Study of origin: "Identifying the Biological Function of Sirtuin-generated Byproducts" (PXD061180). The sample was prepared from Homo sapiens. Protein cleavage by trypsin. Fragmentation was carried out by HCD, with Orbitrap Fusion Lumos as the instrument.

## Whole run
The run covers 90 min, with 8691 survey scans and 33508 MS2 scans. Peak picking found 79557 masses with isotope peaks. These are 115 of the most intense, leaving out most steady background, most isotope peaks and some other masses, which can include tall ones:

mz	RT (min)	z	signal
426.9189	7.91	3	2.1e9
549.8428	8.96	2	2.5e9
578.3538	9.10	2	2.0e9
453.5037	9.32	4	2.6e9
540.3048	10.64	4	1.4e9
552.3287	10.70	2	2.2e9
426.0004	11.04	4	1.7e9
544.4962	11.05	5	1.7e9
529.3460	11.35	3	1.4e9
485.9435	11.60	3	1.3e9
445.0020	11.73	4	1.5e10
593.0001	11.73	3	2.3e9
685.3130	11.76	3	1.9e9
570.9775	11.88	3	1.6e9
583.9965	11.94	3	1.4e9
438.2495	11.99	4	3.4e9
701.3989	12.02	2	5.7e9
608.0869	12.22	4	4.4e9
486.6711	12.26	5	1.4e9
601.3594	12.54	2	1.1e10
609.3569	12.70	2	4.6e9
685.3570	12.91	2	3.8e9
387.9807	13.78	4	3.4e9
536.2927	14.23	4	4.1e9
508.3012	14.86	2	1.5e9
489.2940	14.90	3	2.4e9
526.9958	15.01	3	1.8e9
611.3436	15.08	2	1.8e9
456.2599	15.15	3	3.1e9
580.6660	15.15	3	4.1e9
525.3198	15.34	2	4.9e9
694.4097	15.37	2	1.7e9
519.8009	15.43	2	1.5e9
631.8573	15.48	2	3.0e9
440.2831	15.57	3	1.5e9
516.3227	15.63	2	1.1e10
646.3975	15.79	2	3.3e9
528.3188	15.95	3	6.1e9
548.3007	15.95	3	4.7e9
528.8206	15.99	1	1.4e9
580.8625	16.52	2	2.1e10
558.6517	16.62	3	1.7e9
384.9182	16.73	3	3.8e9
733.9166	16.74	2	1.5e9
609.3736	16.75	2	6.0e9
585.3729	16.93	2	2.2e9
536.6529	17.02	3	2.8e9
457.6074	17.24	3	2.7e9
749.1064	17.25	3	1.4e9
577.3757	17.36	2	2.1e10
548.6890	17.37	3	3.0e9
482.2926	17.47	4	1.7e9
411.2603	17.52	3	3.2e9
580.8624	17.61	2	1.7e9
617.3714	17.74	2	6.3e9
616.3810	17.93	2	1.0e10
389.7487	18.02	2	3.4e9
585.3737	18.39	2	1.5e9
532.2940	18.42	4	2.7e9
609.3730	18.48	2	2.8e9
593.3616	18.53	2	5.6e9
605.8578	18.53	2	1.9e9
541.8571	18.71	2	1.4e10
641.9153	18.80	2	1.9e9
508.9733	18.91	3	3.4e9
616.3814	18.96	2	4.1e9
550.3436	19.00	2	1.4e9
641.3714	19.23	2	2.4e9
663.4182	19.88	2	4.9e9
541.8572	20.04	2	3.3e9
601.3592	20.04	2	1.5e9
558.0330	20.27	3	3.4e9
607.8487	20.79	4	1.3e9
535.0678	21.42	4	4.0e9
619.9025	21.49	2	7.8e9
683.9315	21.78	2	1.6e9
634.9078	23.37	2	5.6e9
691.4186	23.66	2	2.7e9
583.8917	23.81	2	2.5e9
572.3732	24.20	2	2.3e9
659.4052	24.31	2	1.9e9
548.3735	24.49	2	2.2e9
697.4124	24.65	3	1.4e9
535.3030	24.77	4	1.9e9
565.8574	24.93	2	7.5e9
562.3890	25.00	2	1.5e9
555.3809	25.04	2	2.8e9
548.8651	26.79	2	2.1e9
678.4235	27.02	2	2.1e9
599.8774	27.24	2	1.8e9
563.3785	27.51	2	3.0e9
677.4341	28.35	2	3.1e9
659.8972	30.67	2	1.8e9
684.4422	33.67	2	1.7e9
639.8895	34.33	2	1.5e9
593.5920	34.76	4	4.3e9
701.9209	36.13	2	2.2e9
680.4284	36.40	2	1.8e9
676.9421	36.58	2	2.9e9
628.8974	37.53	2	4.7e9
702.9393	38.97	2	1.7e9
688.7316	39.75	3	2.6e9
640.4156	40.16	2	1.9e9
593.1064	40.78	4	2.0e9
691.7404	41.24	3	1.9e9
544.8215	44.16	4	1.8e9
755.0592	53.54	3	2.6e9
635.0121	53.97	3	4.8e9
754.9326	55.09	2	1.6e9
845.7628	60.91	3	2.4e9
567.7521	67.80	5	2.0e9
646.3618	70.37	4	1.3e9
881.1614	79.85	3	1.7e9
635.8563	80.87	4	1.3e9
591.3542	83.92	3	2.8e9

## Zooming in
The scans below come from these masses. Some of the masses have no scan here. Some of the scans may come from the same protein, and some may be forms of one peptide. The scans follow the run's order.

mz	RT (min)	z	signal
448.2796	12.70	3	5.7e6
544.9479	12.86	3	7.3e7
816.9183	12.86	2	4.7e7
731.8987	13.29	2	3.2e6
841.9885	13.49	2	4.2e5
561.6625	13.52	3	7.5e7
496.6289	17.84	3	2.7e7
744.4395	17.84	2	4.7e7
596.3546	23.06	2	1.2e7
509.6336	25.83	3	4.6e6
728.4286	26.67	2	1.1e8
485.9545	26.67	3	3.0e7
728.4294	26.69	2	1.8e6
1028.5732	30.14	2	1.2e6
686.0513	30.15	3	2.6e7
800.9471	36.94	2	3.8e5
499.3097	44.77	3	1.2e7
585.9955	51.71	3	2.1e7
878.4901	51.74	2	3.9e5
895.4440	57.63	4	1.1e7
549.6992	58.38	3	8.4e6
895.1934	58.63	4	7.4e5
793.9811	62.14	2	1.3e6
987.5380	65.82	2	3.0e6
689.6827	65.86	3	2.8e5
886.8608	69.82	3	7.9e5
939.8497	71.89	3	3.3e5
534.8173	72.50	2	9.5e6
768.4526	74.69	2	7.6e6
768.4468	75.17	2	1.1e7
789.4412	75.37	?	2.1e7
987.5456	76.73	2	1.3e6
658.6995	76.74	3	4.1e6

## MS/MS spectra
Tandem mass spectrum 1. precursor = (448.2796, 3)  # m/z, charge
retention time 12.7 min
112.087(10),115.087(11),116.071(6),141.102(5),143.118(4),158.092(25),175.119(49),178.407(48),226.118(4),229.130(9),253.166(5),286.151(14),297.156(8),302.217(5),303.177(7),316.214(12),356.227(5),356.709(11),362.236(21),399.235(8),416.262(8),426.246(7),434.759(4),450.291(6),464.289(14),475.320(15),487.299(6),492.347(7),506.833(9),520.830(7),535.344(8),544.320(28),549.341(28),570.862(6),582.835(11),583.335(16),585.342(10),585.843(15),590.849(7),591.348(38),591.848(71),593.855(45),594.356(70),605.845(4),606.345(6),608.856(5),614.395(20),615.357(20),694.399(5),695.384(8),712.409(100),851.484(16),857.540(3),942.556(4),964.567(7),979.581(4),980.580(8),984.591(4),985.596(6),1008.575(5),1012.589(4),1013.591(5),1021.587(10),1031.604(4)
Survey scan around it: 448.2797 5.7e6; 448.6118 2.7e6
Peak annotations: 112.087 = imm(R-17) | 158.092 = y1-17 | 175.119 = y1 | 226.118 = int PAG | 229.130 = y2-17 | 286.151 = y3-17 | 297.156 = int PAGA | 303.177 = y3 | 316.214 = b3(2+) | 356.227 = b4-17(2+) | 356.709 = y8(2+) | 362.236 = b1 | 399.235 = y4-17 | 416.262 = y4 | 426.246 = y9-17(2+) | 434.759 = y9(2+) | 464.289 = b7(2+) | 475.320 = b2 | 487.299 = y5 | 520.830 = b8(2+) | 544.320 = y6 | 549.341 = b9(2+) | 614.395 = b3-17 | 615.357 = y7 | 695.384 = y8-17 | 712.409 = y8 | 851.484 = y9-17 | 964.567 = y10-17
Possible sequences:
1) (+304.21)-GIRPAGALGAR, 0.99

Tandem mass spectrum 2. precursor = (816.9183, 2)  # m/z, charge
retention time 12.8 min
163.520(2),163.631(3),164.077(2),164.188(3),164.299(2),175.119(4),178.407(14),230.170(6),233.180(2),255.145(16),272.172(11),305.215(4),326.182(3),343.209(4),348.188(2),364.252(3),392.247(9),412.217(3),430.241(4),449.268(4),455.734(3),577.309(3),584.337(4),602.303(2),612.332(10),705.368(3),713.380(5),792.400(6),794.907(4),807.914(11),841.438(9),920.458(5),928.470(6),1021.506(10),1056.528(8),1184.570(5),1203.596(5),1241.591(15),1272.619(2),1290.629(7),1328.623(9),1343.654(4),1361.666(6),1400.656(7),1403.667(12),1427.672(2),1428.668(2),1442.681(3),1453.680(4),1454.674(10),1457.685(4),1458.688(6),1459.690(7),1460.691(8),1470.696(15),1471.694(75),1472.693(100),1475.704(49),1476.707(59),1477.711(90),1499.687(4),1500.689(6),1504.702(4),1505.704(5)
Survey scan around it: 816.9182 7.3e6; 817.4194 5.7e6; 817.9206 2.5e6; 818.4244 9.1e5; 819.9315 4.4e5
Peak annotations: 175.119 = y1 | 255.145 = y2-17 | 272.172 = y2 | 305.215 = whole tag | 326.182 = y3-17 | 343.209 = y3 | 364.252 = a1 | 392.247 = b1 | 430.241 = y4 | 449.268 = b2 | 577.309 = y5 | 584.337 = a3 | 612.332 = b3 | 705.368 = y6 | 713.380 = b4 | 792.400 = y7 | 807.914 = prec-18(2+) | 841.438 = b5 | 920.458 = y8 | 928.470 = b6 | 1021.506 = y9 | 1056.528 = b7 | 1184.570 = y10 | 1203.596 = b8 | 1241.591 = y11 | 1272.619 = b9-18 | 1290.629 = b9 | 1343.654 = b10-18 | 1361.666 = b10
Possible sequences:
1) (+304.21)-SGYTQSQFSAPR, 0.99

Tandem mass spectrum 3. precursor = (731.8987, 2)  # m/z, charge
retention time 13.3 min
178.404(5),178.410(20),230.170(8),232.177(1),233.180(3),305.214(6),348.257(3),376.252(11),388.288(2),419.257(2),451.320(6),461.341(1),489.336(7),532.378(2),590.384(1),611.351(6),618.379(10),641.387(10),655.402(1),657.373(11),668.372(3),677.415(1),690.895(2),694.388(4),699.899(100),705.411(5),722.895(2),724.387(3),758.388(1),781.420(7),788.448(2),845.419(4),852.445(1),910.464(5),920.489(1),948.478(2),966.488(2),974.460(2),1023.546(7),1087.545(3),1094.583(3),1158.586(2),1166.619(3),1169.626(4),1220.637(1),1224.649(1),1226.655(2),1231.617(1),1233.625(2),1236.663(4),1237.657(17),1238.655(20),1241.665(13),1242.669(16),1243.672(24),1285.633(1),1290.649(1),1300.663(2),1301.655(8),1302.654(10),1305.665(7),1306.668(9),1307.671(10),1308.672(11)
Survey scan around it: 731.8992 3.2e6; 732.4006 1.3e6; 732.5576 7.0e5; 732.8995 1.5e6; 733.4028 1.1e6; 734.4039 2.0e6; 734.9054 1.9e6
Peak annotations: 305.214 = whole tag | 348.257 = a1 | 376.252 = b1 | 451.320 = y1 | 461.341 = a2 | 489.336 = b2 | 590.384 = a3 | 611.351 = y2 | 618.379 = b3 | 677.415 = a4 | 694.388 = y3-64 | 699.899 = prec-64(2+) | 705.411 = b4 | 722.895 = prec-18(2+) | 758.388 = y3 | 781.420 = y4-64 | 788.448 = b5-64 | 845.419 = y4 | 852.445 = b5 | 910.464 = y5-64 | 948.478 = b6-64 | 974.460 = y5 | 1023.546 = y6-64 | 1087.545 = y6
Possible sequences:
1) (+304.21)-ALESM(+15.99)C(+57.02)K(+304.21), 0.90

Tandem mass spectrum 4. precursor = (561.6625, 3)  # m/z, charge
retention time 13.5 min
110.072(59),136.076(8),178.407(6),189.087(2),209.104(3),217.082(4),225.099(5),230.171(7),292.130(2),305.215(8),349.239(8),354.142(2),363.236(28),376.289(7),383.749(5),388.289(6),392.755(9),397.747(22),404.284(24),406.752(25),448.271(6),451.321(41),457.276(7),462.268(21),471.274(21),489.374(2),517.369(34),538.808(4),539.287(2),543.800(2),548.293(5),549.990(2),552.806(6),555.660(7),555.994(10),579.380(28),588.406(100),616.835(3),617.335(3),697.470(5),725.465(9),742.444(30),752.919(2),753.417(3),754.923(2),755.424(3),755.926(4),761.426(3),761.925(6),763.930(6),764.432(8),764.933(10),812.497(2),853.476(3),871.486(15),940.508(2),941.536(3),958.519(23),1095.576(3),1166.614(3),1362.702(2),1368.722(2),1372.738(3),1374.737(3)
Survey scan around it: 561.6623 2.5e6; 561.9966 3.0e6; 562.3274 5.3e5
Peak annotations: 110.072 = imm(H) | 136.076 = imm(Y) | 189.087 = int SE-28 | 209.104 = int AH | 217.082 = int SE | 225.099 = int HS | 292.130 = int YQ | 305.215 = whole tag | 354.142 = int HSE | 363.236 = b4(2+) | 376.289 = a1 | 397.747 = b5-18(2+) | 404.284 = b1 | 406.752 = b5(2+) | 451.321 = y1 | 462.268 = b6-18(2+) | 471.274 = b6(2+) | 489.374 = a2 | 517.369 = b2 | 539.287 = y6-18(2+) | 543.800 = b7-18(2+) | 548.293 = y6(2+) | 552.806 = b7(2+) | 555.660 = prec-18(3+) | 555.994 = prec-17(3+) | 579.380 = y2 | 588.406 = b3 | 616.835 = b8(2+) | 617.335 = b8(2+) M+1 | 697.470 = a4 | 725.465 = b4 | 742.444 = y3 | 812.497 = b5 | 853.476 = y4-18 | 871.486 = y4 | 940.508 = y5-18 | 941.536 = b6 | 958.519 = y5 | 1095.576 = y6 | 1166.614 = y7
Possible sequences:
1) (+304.21)-VIAHSEYQK(+304.21), 0.99

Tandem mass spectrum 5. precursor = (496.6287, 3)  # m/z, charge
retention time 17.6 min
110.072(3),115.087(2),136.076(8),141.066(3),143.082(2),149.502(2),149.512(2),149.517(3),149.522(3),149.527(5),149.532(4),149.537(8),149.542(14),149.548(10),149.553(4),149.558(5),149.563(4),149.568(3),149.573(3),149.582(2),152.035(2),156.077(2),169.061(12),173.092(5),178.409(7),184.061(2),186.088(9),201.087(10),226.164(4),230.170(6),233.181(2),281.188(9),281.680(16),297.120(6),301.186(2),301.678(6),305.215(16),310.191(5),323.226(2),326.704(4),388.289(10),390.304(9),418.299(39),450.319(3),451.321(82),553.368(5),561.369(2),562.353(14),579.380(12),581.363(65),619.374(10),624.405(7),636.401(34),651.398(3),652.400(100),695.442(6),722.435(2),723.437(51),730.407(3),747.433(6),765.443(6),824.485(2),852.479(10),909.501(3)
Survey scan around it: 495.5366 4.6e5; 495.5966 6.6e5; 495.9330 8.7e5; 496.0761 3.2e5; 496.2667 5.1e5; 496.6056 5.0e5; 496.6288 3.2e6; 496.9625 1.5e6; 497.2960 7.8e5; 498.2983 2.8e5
Peak annotations: 115.087 = int AA-28 | 136.076 = imm(Y) | 143.082 = int AA | 173.092 = int AE-28 | 186.088 = int GQ | 201.087 = int AE | 226.164 = y1(2+) | 281.680 = y2-17(2+) | 305.215 = whole tag | 310.191 = y3-17(2+) | 390.304 = a1 | 418.299 = b1 | 451.321 = y1 | 553.368 = a2 | 561.369 = y2-18 | 562.353 = y2-17 | 579.380 = y2 | 581.363 = b2 | 619.374 = y3-17 | 624.405 = a3 | 636.401 = y3 | 652.400 = b3 | 695.442 = a4 | 723.437 = b4 | 747.433 = y4-18 | 765.443 = y4 | 824.485 = a5 | 852.479 = b5 | 909.501 = b6
Possible sequences:
1) (+304.21)-LYAAEGQK(+304.21), 0.99

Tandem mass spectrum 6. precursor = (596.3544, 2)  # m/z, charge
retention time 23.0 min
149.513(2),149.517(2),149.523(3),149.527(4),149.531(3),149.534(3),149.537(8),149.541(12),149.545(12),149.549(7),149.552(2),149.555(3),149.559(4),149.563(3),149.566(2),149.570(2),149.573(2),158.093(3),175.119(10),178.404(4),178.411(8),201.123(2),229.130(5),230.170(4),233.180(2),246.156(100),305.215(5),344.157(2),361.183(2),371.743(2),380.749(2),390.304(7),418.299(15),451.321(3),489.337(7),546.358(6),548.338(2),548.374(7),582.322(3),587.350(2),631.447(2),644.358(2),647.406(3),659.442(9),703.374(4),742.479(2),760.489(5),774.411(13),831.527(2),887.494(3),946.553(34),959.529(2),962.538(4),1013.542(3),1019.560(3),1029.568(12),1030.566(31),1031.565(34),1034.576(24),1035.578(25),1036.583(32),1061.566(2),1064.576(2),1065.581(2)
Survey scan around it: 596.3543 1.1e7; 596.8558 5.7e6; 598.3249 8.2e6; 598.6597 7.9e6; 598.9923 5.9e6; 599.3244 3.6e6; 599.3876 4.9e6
Peak annotations: 158.093 = y1-17 | 175.119 = y1 | 229.130 = y2-17 | 246.156 = y2 | 305.215 = whole tag | 344.157 = y3-17 | 361.183 = y3 | 390.304 = a1 | 418.299 = b1 | 489.337 = b2 | 546.358 = b3 | 587.350 = prec-18(2+) | 631.447 = a4 | 659.442 = b4 | 703.374 = y7 | 742.479 = b5-18 | 760.489 = b5 | 774.411 = y8 | 831.527 = b6 | 946.553 = b7
Possible sequences:
1) (+304.21)-IAGLTADAR, 0.99

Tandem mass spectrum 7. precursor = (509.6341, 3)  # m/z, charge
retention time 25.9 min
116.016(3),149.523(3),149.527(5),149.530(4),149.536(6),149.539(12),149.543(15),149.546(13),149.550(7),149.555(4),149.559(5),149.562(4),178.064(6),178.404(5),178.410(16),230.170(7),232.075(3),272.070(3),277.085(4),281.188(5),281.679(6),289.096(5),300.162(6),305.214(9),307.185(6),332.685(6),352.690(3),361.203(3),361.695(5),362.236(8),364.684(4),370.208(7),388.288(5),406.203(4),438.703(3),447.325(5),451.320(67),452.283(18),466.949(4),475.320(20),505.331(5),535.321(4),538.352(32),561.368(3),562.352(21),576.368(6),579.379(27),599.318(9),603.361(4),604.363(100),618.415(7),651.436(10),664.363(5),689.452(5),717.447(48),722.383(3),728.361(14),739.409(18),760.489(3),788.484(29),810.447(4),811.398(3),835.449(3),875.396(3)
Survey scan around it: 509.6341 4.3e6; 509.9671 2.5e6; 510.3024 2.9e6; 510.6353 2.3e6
Peak annotations: 232.075 = int AC(+57.02) | 281.679 = y2-17(2+) | 289.096 = int C(+57.02)Q | 305.214 = whole tag | 361.695 = y3-17(2+) | 362.236 = b1 | 370.208 = y3(2+) | 447.325 = a2 | 451.320 = y1 | 475.320 = b2 | 561.368 = y2-18 | 562.352 = y2-17 | 576.368 = a3 | 579.379 = y2 | 604.363 = b3 | 689.452 = a4 | 717.447 = b4 | 722.383 = y3-17 | 739.409 = y3 | 760.489 = a5 | 788.484 = b5 | 810.447 = y4
Possible sequences:
1) (+304.21)-GIELAC(+57.02)QK(+304.21), 0.99

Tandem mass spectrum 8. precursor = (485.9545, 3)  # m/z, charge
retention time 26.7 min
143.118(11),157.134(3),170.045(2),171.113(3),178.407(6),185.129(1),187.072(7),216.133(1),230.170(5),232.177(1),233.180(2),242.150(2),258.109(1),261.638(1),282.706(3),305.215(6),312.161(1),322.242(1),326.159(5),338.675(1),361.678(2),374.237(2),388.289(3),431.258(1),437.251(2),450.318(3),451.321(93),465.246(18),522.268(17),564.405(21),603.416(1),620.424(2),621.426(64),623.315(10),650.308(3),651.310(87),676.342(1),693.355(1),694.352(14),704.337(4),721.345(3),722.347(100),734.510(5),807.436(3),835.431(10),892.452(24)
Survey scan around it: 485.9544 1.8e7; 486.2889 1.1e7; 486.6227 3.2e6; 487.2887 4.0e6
Peak annotations: 143.118 = int LG-28 | 157.134 = int AL-28 | 171.113 = int LG | 185.129 = int AL | 187.072 = int GE | 242.150 = int ALG | 258.109 = int GEA | 282.706 = y2(2+) | 305.215 = whole tag | 437.251 = a1 | 451.321 = y1 | 465.246 = b1 | 522.268 = b2 | 564.405 = y2 | 603.416 = y3-18 | 621.426 = y3 | 623.315 = a3 | 651.310 = b3 | 694.352 = a4 | 704.337 = b4-18 | 722.347 = b4 | 734.510 = y4 | 807.436 = a5 | 835.431 = b5 | 892.452 = b6
Possible sequences:
1) (+304.21)-C(+57.02)GEALGLK(+304.21), 0.99

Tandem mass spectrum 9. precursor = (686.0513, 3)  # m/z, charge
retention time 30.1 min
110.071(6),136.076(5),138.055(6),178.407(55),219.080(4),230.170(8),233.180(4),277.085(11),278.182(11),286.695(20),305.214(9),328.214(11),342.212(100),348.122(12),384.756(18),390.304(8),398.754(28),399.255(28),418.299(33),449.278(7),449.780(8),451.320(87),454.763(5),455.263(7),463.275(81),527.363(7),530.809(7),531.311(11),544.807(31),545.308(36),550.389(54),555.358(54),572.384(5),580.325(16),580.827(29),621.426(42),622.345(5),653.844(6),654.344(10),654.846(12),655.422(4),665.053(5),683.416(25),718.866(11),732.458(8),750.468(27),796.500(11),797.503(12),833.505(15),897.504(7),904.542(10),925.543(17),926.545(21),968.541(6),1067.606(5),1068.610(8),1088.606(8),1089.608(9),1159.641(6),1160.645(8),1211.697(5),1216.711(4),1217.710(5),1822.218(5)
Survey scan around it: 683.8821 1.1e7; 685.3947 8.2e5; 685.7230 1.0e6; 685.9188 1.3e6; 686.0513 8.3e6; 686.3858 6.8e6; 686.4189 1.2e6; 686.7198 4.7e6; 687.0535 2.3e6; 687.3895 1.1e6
Peak annotations: 110.071 = imm(H) | 136.076 = imm(Y) | 219.080 = int AM(+15.99) | 277.085 = int M(+15.99)E | 278.182 = b2(2+) | 305.214 = whole tag | 342.212 = b3(2+) | 348.122 = int AM(+15.99)E | 390.304 = a1 | 398.754 = b4(2+) | 399.255 = b4(2+) M+1 | 418.299 = b1 | 451.320 = y1 | 454.763 = b5-17(2+) | 463.275 = b5(2+) | 527.363 = a2 | 544.807 = b6(2+) | 545.308 = b6(2+) M+1 | 550.389 = y2 | 555.358 = b2 | 580.325 = b7(2+) | 621.426 = y3 | 653.844 = b8(2+) | 655.422 = a3 | 683.416 = b3 | 732.458 = y4-18 | 750.468 = y4 | 796.500 = b4 | 833.505 = y5-64 | 897.504 = y5 | 904.542 = y6-64 | 925.543 = b5 | 968.541 = y6 | 1067.606 = y7-64 | 1088.606 = b6 | 1089.608 = b6 M+1 | 1159.641 = b7 | 1160.645 = b7 M+1
Possible sequences:
1) (+304.21)-IHQIEYAM(+15.99)EAVK(+304.21), 0.99

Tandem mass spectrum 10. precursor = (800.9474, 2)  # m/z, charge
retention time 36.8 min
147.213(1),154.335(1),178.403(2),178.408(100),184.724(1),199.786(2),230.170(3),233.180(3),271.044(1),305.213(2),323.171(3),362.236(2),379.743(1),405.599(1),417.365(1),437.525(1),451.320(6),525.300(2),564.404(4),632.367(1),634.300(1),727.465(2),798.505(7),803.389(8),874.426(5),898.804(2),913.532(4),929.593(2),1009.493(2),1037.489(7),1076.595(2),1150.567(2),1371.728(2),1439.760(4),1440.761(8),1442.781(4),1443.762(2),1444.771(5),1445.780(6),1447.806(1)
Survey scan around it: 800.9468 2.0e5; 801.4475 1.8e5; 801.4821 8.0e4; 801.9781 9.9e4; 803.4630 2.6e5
Peak annotations: 305.213 = whole tag | 362.236 = b1 | 451.320 = y1 | 525.300 = b2 | 564.404 = y2 | 727.465 = y3 | 798.505 = y4 | 803.389 = b4 | 874.426 = b5 | 913.532 = y5 | 1009.493 = a6 | 1037.489 = b6 | 1076.595 = y6 | 1150.567 = b7
Possible sequences:
1) (+304.21)-GYYDAYLK(+304.21), 0.99

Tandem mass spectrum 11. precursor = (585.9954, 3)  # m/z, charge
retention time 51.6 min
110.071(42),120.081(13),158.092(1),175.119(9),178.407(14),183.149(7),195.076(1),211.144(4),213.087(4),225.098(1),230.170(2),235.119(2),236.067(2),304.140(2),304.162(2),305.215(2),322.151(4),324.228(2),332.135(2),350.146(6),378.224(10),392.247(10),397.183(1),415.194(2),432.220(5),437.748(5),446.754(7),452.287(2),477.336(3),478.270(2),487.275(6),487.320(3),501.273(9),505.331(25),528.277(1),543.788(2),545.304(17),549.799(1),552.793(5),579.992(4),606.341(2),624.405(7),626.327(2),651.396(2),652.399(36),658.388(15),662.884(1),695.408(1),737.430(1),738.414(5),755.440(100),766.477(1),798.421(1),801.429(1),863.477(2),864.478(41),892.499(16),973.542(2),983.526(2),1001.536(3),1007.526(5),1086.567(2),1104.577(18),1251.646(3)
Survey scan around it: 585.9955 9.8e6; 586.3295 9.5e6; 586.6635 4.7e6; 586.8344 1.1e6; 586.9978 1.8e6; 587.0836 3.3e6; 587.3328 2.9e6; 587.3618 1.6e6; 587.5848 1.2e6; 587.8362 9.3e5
Peak annotations: 110.071 = imm(H) | 120.081 = imm(F) | 158.092 = y1-17 | 175.119 = y1 | 183.149 = int PL-28 | 211.144 = int PL | 213.087 = int PD | 235.119 = int HP | 304.162 = y2 | 305.215 = whole tag | 324.228 = int PLL | 350.146 = int PDH | 378.224 = y6(2+) | 392.247 = b1 | 415.194 = y3-17 | 432.220 = y3 | 437.748 = y7-18(2+) | 446.754 = y7(2+) | 452.287 = int PLLQ | 477.336 = a2 | 487.320 = b2-18 | 501.273 = b6(2+) | 505.331 = b2 | 528.277 = y4-17 | 543.788 = y9-18(2+) | 545.304 = y4 | 549.799 = b7(2+) | 552.793 = y9(2+) | 579.992 = prec-18(3+) | 606.341 = b8(2+) | 624.405 = a3 | 626.327 = y10(2+) | 652.399 = b3 | 658.388 = y5 | 662.884 = b9(2+) | 737.430 = y6-18 | 738.414 = y6-17 | 755.440 = y6 | 864.478 = b5 | 892.499 = y7 | 973.542 = a6 | 983.526 = b6-18 | 1001.536 = b6 | 1007.526 = y8 | 1086.567 = y9-18 | 1104.577 = y9 | 1251.646 = y10
Possible sequences:
1) (+304.21)-SLFPDHPLLQER, 0.99

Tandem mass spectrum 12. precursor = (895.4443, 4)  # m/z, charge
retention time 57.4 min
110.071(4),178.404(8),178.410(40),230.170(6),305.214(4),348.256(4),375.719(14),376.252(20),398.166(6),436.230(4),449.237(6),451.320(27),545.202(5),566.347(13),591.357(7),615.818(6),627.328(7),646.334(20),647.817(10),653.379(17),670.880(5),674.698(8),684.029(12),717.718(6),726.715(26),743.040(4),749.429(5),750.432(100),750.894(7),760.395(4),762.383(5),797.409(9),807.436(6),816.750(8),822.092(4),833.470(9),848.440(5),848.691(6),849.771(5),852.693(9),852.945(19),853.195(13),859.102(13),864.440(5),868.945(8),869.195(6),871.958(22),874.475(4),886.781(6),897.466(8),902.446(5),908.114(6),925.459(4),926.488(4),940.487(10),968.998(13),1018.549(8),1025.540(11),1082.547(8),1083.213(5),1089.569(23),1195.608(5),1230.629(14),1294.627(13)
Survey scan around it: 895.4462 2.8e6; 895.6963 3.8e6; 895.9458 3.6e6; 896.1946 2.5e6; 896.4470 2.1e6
Peak annotations: none
Possible sequences: no peptide assigned

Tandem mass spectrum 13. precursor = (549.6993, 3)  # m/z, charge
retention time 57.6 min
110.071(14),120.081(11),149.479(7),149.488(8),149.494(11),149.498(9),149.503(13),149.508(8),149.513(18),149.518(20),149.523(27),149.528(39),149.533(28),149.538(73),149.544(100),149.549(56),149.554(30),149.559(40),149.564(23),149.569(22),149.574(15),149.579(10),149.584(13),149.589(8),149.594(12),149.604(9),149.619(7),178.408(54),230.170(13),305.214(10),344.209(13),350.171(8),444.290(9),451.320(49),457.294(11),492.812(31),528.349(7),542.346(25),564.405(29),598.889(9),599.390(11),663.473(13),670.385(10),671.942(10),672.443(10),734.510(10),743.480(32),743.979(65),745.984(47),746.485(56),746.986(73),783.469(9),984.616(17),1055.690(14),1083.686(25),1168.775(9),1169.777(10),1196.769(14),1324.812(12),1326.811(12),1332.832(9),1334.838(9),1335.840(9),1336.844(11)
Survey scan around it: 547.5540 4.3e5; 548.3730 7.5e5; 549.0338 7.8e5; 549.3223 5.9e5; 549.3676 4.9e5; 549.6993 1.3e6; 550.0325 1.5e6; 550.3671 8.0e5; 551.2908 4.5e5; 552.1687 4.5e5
Peak annotations: 305.214 = whole tag | 344.209 = b3(2+) | 451.320 = y1 | 457.294 = b5(2+) | 492.812 = b6(2+) | 542.346 = b7(2+) | 564.405 = y2 | 598.889 = b8(2+) | 599.390 = b8(2+) M+1 | 663.473 = y3 | 670.385 = b3-17 | 734.510 = y4 | 783.469 = b4-17 | 984.616 = b6 | 1055.690 = a7 | 1083.686 = b7 | 1168.775 = a8 | 1169.777 = a8 M+1 | 1196.769 = b8
Possible sequences:
1) (+304.21)-RPELLAVIK(+304.21), 0.99

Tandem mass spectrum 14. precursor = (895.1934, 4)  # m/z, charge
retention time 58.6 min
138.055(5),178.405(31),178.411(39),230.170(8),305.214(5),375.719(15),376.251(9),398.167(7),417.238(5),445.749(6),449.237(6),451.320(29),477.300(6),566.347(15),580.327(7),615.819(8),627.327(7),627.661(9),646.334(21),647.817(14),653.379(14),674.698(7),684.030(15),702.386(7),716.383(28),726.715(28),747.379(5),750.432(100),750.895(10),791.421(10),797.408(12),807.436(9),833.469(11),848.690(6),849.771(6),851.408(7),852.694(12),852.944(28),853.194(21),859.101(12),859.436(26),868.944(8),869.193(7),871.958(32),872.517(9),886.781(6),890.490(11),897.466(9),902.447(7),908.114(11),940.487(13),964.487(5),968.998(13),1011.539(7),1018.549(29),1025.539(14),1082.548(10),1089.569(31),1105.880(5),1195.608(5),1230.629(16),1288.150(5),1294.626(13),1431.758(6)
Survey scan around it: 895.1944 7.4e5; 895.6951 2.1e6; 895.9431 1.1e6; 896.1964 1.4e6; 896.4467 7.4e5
Peak annotations: none
Possible sequences: no peptide assigned

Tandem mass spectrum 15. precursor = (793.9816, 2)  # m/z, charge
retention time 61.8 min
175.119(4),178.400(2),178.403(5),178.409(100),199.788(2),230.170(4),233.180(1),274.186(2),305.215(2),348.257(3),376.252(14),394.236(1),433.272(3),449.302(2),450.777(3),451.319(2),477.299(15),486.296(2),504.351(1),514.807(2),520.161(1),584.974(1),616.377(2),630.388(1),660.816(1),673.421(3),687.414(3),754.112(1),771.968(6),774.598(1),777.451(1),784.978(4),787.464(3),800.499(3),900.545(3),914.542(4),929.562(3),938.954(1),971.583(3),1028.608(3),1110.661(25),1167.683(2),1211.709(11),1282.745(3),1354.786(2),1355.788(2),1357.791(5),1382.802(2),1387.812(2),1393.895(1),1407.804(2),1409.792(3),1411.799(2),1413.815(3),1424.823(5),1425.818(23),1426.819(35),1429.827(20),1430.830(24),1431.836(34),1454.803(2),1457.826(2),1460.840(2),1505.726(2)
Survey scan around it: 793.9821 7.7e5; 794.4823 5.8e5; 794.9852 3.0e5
Peak annotations: 175.119 = y1 | 274.186 = y2 | 305.215 = whole tag | 348.257 = a1 | 376.252 = b1 | 449.302 = a2 | 477.299 = b2 | 616.377 = y6 | 673.421 = b4 | 687.414 = y7 | 784.978 = prec-18(2+) | 787.464 = b5 | 800.499 = y8 | 900.545 = b6 | 914.542 = y9 | 971.583 = b7 | 1028.608 = b8 | 1110.661 = y11 | 1211.709 = y12
Possible sequences:
1) (+304.21)-ATPVNLAGLATVR, 0.99

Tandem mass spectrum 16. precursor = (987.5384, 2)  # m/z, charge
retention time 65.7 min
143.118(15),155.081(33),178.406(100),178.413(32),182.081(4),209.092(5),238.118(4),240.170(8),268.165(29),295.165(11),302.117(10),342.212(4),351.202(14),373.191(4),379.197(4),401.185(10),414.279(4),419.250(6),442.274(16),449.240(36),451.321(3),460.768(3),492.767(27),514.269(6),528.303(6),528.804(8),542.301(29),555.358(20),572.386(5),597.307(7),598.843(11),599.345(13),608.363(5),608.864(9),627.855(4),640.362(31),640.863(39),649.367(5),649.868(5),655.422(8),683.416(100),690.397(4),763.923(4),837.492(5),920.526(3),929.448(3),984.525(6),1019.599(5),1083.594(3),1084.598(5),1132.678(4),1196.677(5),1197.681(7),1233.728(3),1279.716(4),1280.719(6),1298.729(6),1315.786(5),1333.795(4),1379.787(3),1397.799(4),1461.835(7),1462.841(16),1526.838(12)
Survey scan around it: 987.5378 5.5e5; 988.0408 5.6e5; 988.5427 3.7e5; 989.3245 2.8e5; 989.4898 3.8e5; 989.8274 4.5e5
Peak annotations: none
Possible sequences: unknown

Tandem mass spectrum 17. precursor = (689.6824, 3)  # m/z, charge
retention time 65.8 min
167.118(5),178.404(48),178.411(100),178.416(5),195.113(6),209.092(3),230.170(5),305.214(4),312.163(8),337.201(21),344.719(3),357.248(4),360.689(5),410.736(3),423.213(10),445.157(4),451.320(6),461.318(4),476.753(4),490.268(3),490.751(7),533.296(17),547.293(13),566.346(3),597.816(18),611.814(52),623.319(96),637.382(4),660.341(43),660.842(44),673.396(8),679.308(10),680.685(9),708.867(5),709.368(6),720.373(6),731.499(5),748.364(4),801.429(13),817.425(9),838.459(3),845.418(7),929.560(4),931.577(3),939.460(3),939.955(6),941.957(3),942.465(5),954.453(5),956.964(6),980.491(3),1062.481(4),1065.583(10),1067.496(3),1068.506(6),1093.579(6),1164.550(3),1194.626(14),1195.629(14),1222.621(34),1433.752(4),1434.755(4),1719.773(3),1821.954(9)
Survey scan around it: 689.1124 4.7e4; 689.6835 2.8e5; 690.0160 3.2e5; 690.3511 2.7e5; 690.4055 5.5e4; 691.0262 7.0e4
Peak annotations: 305.214 = whole tag | 423.213 = y4(2+) | 451.320 = y1 | 845.418 = y4 | 980.491 = b9 | 1065.583 = a10 | 1093.579 = b10 | 1194.626 = a11 | 1195.629 = a11 M+1 | 1222.621 = b11
Possible sequences:
1) MVVTFLMSALESM(+15.99)C(+57.02)K(+304.21), 0.50
2) another sequence or form, 0.50

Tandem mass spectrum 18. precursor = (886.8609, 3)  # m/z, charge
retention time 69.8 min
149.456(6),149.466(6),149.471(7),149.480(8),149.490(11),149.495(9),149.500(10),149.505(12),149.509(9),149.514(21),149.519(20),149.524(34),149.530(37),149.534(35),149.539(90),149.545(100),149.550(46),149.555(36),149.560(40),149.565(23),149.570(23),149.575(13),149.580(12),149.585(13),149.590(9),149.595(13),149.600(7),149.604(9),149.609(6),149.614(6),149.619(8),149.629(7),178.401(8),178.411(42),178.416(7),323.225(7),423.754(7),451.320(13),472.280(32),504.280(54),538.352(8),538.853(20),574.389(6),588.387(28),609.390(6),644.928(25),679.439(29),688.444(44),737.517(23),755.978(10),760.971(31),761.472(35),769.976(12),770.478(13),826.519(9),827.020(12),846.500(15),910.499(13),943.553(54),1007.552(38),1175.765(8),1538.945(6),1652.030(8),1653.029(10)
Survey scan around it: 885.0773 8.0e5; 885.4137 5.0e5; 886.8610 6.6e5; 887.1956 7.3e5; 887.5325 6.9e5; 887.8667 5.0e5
Peak annotations: 451.320 = y1 | 472.280 = y7-64(2+) | 504.280 = y7(2+) | 538.352 = y2 | 538.853 = b4(2+) | 588.387 = b5(2+) | 609.390 = y3 | 644.928 = b6(2+) | 679.439 = b7-18(2+) | 688.444 = b7(2+) | 737.517 = b1 | 760.971 = b8-18(2+) | 761.472 = b8-18(2+) M+1 | 769.976 = b8(2+) | 770.478 = b8(2+) M+1 | 826.519 = b9(2+) | 827.020 = b9(2+) M+1 | 846.500 = y6-64 | 910.499 = y6 | 943.553 = y7-64 | 1007.552 = y7 | 1175.765 = b5 | 1538.945 = b8 | 1652.030 = b9 | 1653.029 = b9 M+1
Possible sequences:
1) (+304.21)-K(+304.21)PELVISYLPPGM(+15.99)ASK(+304.21), 0.99

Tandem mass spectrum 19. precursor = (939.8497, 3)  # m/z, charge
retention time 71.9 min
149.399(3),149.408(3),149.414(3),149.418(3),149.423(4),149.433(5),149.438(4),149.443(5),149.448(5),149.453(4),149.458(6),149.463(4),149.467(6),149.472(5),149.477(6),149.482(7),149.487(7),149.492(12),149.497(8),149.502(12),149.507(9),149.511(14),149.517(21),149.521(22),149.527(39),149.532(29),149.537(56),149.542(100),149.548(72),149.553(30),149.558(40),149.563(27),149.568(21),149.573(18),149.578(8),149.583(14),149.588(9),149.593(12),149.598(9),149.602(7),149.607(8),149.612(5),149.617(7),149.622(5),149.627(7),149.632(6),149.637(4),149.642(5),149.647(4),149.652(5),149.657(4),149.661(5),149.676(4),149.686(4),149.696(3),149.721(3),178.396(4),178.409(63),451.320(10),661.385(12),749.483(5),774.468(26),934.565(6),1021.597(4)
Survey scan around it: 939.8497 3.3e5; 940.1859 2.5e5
Peak annotations: 451.320 = y1 | 661.385 = b4 | 749.483 = y4 | 774.468 = b5 | 934.565 = y6 | 1021.597 = y7
Possible sequences:
1) (+304.21)-VDAALPPGEGSVVNWSGQGLQK(+304.21), 0.90

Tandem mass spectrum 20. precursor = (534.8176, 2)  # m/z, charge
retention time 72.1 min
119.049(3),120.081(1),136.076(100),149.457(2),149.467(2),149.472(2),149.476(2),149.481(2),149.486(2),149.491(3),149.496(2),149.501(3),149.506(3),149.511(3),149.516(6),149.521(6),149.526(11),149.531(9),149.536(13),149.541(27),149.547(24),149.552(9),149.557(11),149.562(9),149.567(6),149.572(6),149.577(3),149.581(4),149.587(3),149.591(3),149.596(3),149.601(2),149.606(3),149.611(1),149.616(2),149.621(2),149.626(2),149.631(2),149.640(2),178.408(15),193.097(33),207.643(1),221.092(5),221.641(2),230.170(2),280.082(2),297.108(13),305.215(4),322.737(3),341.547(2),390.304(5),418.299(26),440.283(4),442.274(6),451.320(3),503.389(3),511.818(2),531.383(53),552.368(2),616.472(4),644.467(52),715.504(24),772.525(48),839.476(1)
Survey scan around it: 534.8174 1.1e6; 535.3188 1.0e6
Peak annotations: 136.076 = imm(Y) | 193.097 = int GY-28 | 221.092 = int GY | 297.108 = y2 | 305.215 = whole tag | 390.304 = a1 | 418.299 = b1 | 503.389 = a2 | 531.383 = b2 | 616.472 = a3 | 644.467 = b3 | 715.504 = b4 | 772.525 = b5
Possible sequences:
1) (+304.21)-LLIAGYD, 0.80
2) (+304.21)-LLLAGYD, 0.10
The sequence fits with Ile and with Leu.

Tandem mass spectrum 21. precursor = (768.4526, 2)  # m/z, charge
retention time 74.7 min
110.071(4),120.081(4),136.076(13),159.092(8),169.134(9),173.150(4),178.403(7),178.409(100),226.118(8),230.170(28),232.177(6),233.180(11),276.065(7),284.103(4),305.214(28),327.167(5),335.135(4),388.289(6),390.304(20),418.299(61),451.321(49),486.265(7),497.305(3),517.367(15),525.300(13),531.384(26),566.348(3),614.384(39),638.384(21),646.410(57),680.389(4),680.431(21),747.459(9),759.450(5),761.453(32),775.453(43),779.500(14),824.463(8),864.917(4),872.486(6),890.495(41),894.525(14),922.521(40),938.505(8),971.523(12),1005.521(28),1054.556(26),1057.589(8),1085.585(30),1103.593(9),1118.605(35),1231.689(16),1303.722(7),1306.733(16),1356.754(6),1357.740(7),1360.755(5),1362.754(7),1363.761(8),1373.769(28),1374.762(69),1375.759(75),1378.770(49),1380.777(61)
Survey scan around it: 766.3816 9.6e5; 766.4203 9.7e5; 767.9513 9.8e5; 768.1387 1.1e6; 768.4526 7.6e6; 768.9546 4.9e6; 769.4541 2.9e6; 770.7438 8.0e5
Peak annotations: 120.081 = imm(F) | 136.076 = imm(Y) | 305.214 = whole tag | 390.304 = a1 | 418.299 = b1 | 451.321 = y1 | 531.384 = b2 | 614.384 = y2 | 646.410 = b3 | 747.459 = a4 | 759.450 = prec-18(2+) | 761.453 = y3 | 775.453 = b4 | 872.486 = y4-18 | 890.495 = y4 | 894.525 = a5 | 922.521 = b5 | 1005.521 = y5 | 1057.589 = a6 | 1085.585 = b6 | 1118.605 = y6
Possible sequences:
1) (+304.21)-LLDEFYK(+304.21), 0.99

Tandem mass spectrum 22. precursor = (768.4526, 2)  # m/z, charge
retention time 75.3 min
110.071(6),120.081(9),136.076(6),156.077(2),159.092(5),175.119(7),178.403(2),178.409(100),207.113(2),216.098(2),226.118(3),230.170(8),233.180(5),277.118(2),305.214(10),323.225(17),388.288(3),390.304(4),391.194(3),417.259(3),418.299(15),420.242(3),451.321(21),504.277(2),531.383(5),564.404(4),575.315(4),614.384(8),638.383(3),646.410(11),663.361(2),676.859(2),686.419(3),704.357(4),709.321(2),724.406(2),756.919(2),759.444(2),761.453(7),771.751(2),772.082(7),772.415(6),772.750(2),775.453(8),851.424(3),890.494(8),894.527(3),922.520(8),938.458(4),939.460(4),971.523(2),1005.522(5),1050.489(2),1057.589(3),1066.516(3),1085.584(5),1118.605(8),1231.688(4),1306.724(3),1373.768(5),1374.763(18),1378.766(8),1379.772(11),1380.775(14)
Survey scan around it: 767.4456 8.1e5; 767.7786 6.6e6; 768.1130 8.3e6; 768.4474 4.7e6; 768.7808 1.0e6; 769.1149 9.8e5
Same precursor as scan 21. Shared peaks include scan 21's b5, b6, y1, y2, y3, y4, y5 and y6.
Peak annotations: 120.081 = imm(F) | 136.076 = imm(Y) | 305.214 = whole tag | 390.304 = a1 | 418.299 = b1 | 451.321 = y1 | 531.383 = b2 | 614.384 = y2 | 646.410 = b3 | 759.444 = prec-18(2+) | 761.453 = y3 | 775.453 = b4 | 890.494 = y4 | 894.527 = a5 | 922.520 = b5 | 1005.522 = y5 | 1057.589 = a6 | 1085.584 = b6 | 1118.605 = y6
Possible sequences:
1) (+304.21)-LLDEFYK(+304.21), 0.99

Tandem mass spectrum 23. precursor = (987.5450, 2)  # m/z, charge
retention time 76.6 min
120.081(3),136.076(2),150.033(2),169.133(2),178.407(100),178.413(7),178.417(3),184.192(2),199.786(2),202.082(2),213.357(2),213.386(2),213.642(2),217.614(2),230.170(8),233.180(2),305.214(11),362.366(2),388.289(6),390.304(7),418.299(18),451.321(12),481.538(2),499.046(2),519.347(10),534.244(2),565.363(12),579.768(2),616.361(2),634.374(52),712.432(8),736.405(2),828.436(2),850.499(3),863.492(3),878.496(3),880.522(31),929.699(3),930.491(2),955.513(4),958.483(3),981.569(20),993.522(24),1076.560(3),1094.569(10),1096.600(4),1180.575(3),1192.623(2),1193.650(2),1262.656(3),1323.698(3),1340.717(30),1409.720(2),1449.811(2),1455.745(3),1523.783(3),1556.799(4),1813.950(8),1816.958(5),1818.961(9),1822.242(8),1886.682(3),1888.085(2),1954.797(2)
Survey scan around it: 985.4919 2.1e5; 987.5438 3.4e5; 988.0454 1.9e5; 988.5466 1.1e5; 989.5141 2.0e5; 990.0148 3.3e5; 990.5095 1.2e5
Peak annotations: 120.081 = imm(F) | 305.214 = whole tag | 390.304 = a1 | 418.299 = b1 | 451.321 = y1 | 519.347 = b2 | 565.363 = y2 | 616.361 = b3-18 | 634.374 = b3 | 712.432 = y3 | 850.499 = a5 | 863.492 = y5-17 | 878.496 = b5 | 880.522 = y5 | 981.569 = y6 | 993.522 = b6 | 1076.560 = b7-18 | 1094.569 = b7 | 1096.600 = y7 | 1262.656 = b9 | 1323.698 = y9-17 | 1340.717 = y9 | 1409.720 = b10 | 1455.745 = y10 | 1523.783 = b11 | 1556.799 = y11
Possible sequences:
1) (+304.21)-LTDPFDTPAFNK(+304.21), 0.99

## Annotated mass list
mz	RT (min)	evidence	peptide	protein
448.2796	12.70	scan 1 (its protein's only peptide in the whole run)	(+304.21)-GIRPAGALGAR	PPOX (rests on one peptide)
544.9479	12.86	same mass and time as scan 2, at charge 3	(+304.21)-SGYTQSQFSAPR	CAPRIN1
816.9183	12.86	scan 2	(+304.21)-SGYTQSQFSAPR	CAPRIN1
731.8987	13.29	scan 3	(+304.21)-ALESM(+15.99)C(+57.02)K(+304.21)	GTF2I (or a close relative)
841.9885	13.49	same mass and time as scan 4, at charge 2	(+304.21)-VIAHSEYQK(+304.21)	MTHFS
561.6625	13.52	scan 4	(+304.21)-VIAHSEYQK(+304.21)	MTHFS
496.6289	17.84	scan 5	(+304.21)-LYAAEGQK(+304.21)	CUL4B
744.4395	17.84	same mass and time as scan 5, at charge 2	(+304.21)-LYAAEGQK(+304.21)	CUL4B
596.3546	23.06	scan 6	(+304.21)-IAGLTADAR	PSMA1
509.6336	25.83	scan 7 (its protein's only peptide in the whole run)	(+304.21)-GIELAC(+57.02)QK(+304.21)	CDC37L1 (rests on one peptide)
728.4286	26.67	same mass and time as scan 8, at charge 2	(+304.21)-C(+57.02)GEALGLK(+304.21)	GTF2I
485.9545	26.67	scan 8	(+304.21)-C(+57.02)GEALGLK(+304.21)	GTF2I
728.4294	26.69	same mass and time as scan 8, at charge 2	(+304.21)-C(+57.02)GEALGLK(+304.21)	GTF2I
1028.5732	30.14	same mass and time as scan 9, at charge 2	(+304.21)-IHQIEYAM(+15.99)EAVK(+304.21)	PSMA1
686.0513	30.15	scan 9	(+304.21)-IHQIEYAM(+15.99)EAVK(+304.21)	PSMA1
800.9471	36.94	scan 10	(+304.21)-GYYDAYLK(+304.21)	MTHFS
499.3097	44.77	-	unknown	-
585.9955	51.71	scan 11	(+304.21)-SLFPDHPLLQER	PGLS
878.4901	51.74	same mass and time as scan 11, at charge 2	(+304.21)-SLFPDHPLLQER	PGLS
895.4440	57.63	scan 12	unknown	-
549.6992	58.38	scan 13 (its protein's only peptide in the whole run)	(+304.21)-RPELLAVIK(+304.21)	MTRF1L (rests on one peptide)
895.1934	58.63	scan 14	unknown	-
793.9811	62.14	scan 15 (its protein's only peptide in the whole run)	(+304.21)-ATPVNLAGLATVR	DAB2IP (rests on one peptide)
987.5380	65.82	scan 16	unknown	-
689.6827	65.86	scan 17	MVVTFLMSALESM(+15.99)C(+57.02)K(+304.21) (only a guess)	GTF2I, if the peptide is right
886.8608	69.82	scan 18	(+304.21)-K(+304.21)PELVISYLPPGM(+15.99)ASK(+304.21)	GTF2I
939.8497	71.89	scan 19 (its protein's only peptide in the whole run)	(+304.21)-VDAALPPGEGSVVNWSGQGLQK(+304.21)	CEP97 (rests on one peptide)
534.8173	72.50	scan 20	(+304.21)-LLIAGYD (I or L uncertain)	PSMA1 (or a close relative)
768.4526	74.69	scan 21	(+304.21)-LLDEFYK(+304.21)	CAPRIN1
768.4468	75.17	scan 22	(+304.21)-LLDEFYK(+304.21)	CAPRIN1
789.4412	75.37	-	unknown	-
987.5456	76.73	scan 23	(+304.21)-LTDPFDTPAFNK(+304.21)	NRDC
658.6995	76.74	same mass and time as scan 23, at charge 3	(+304.21)-LTDPFDTPAFNK(+304.21)	NRDC

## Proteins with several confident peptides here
- Scans 2, 21 and 22: 2 peptides of Caprin-1 (CAPRIN1, Q14444). These scans cover residues 185-191 and 649-660 of its 709 residues.
- Scans 3, 8 and 18: 3 peptides of General transcription factor II-I (GTF2I, P78347). These scans cover residues 29-35, 645-660 and 745-752 of its 998 residues. 1 of the peptides could also come from a close relative. Scan 17 may belong here too.
- Scans 4 and 10: 2 peptides of 5-formyltetrahydrofolate cyclo-ligase (MTHFS, P49914). These scans cover residues 40-48 and 151-158 of its 203 residues.
- Scans 6, 9 and 20: 3 peptides of Proteasome subunit alpha type-1 (PSMA1, P25786). These scans cover residues 19-30, 74-82 and 132-138 of its 263 residues. 1 of the peptides could also come from a close relative.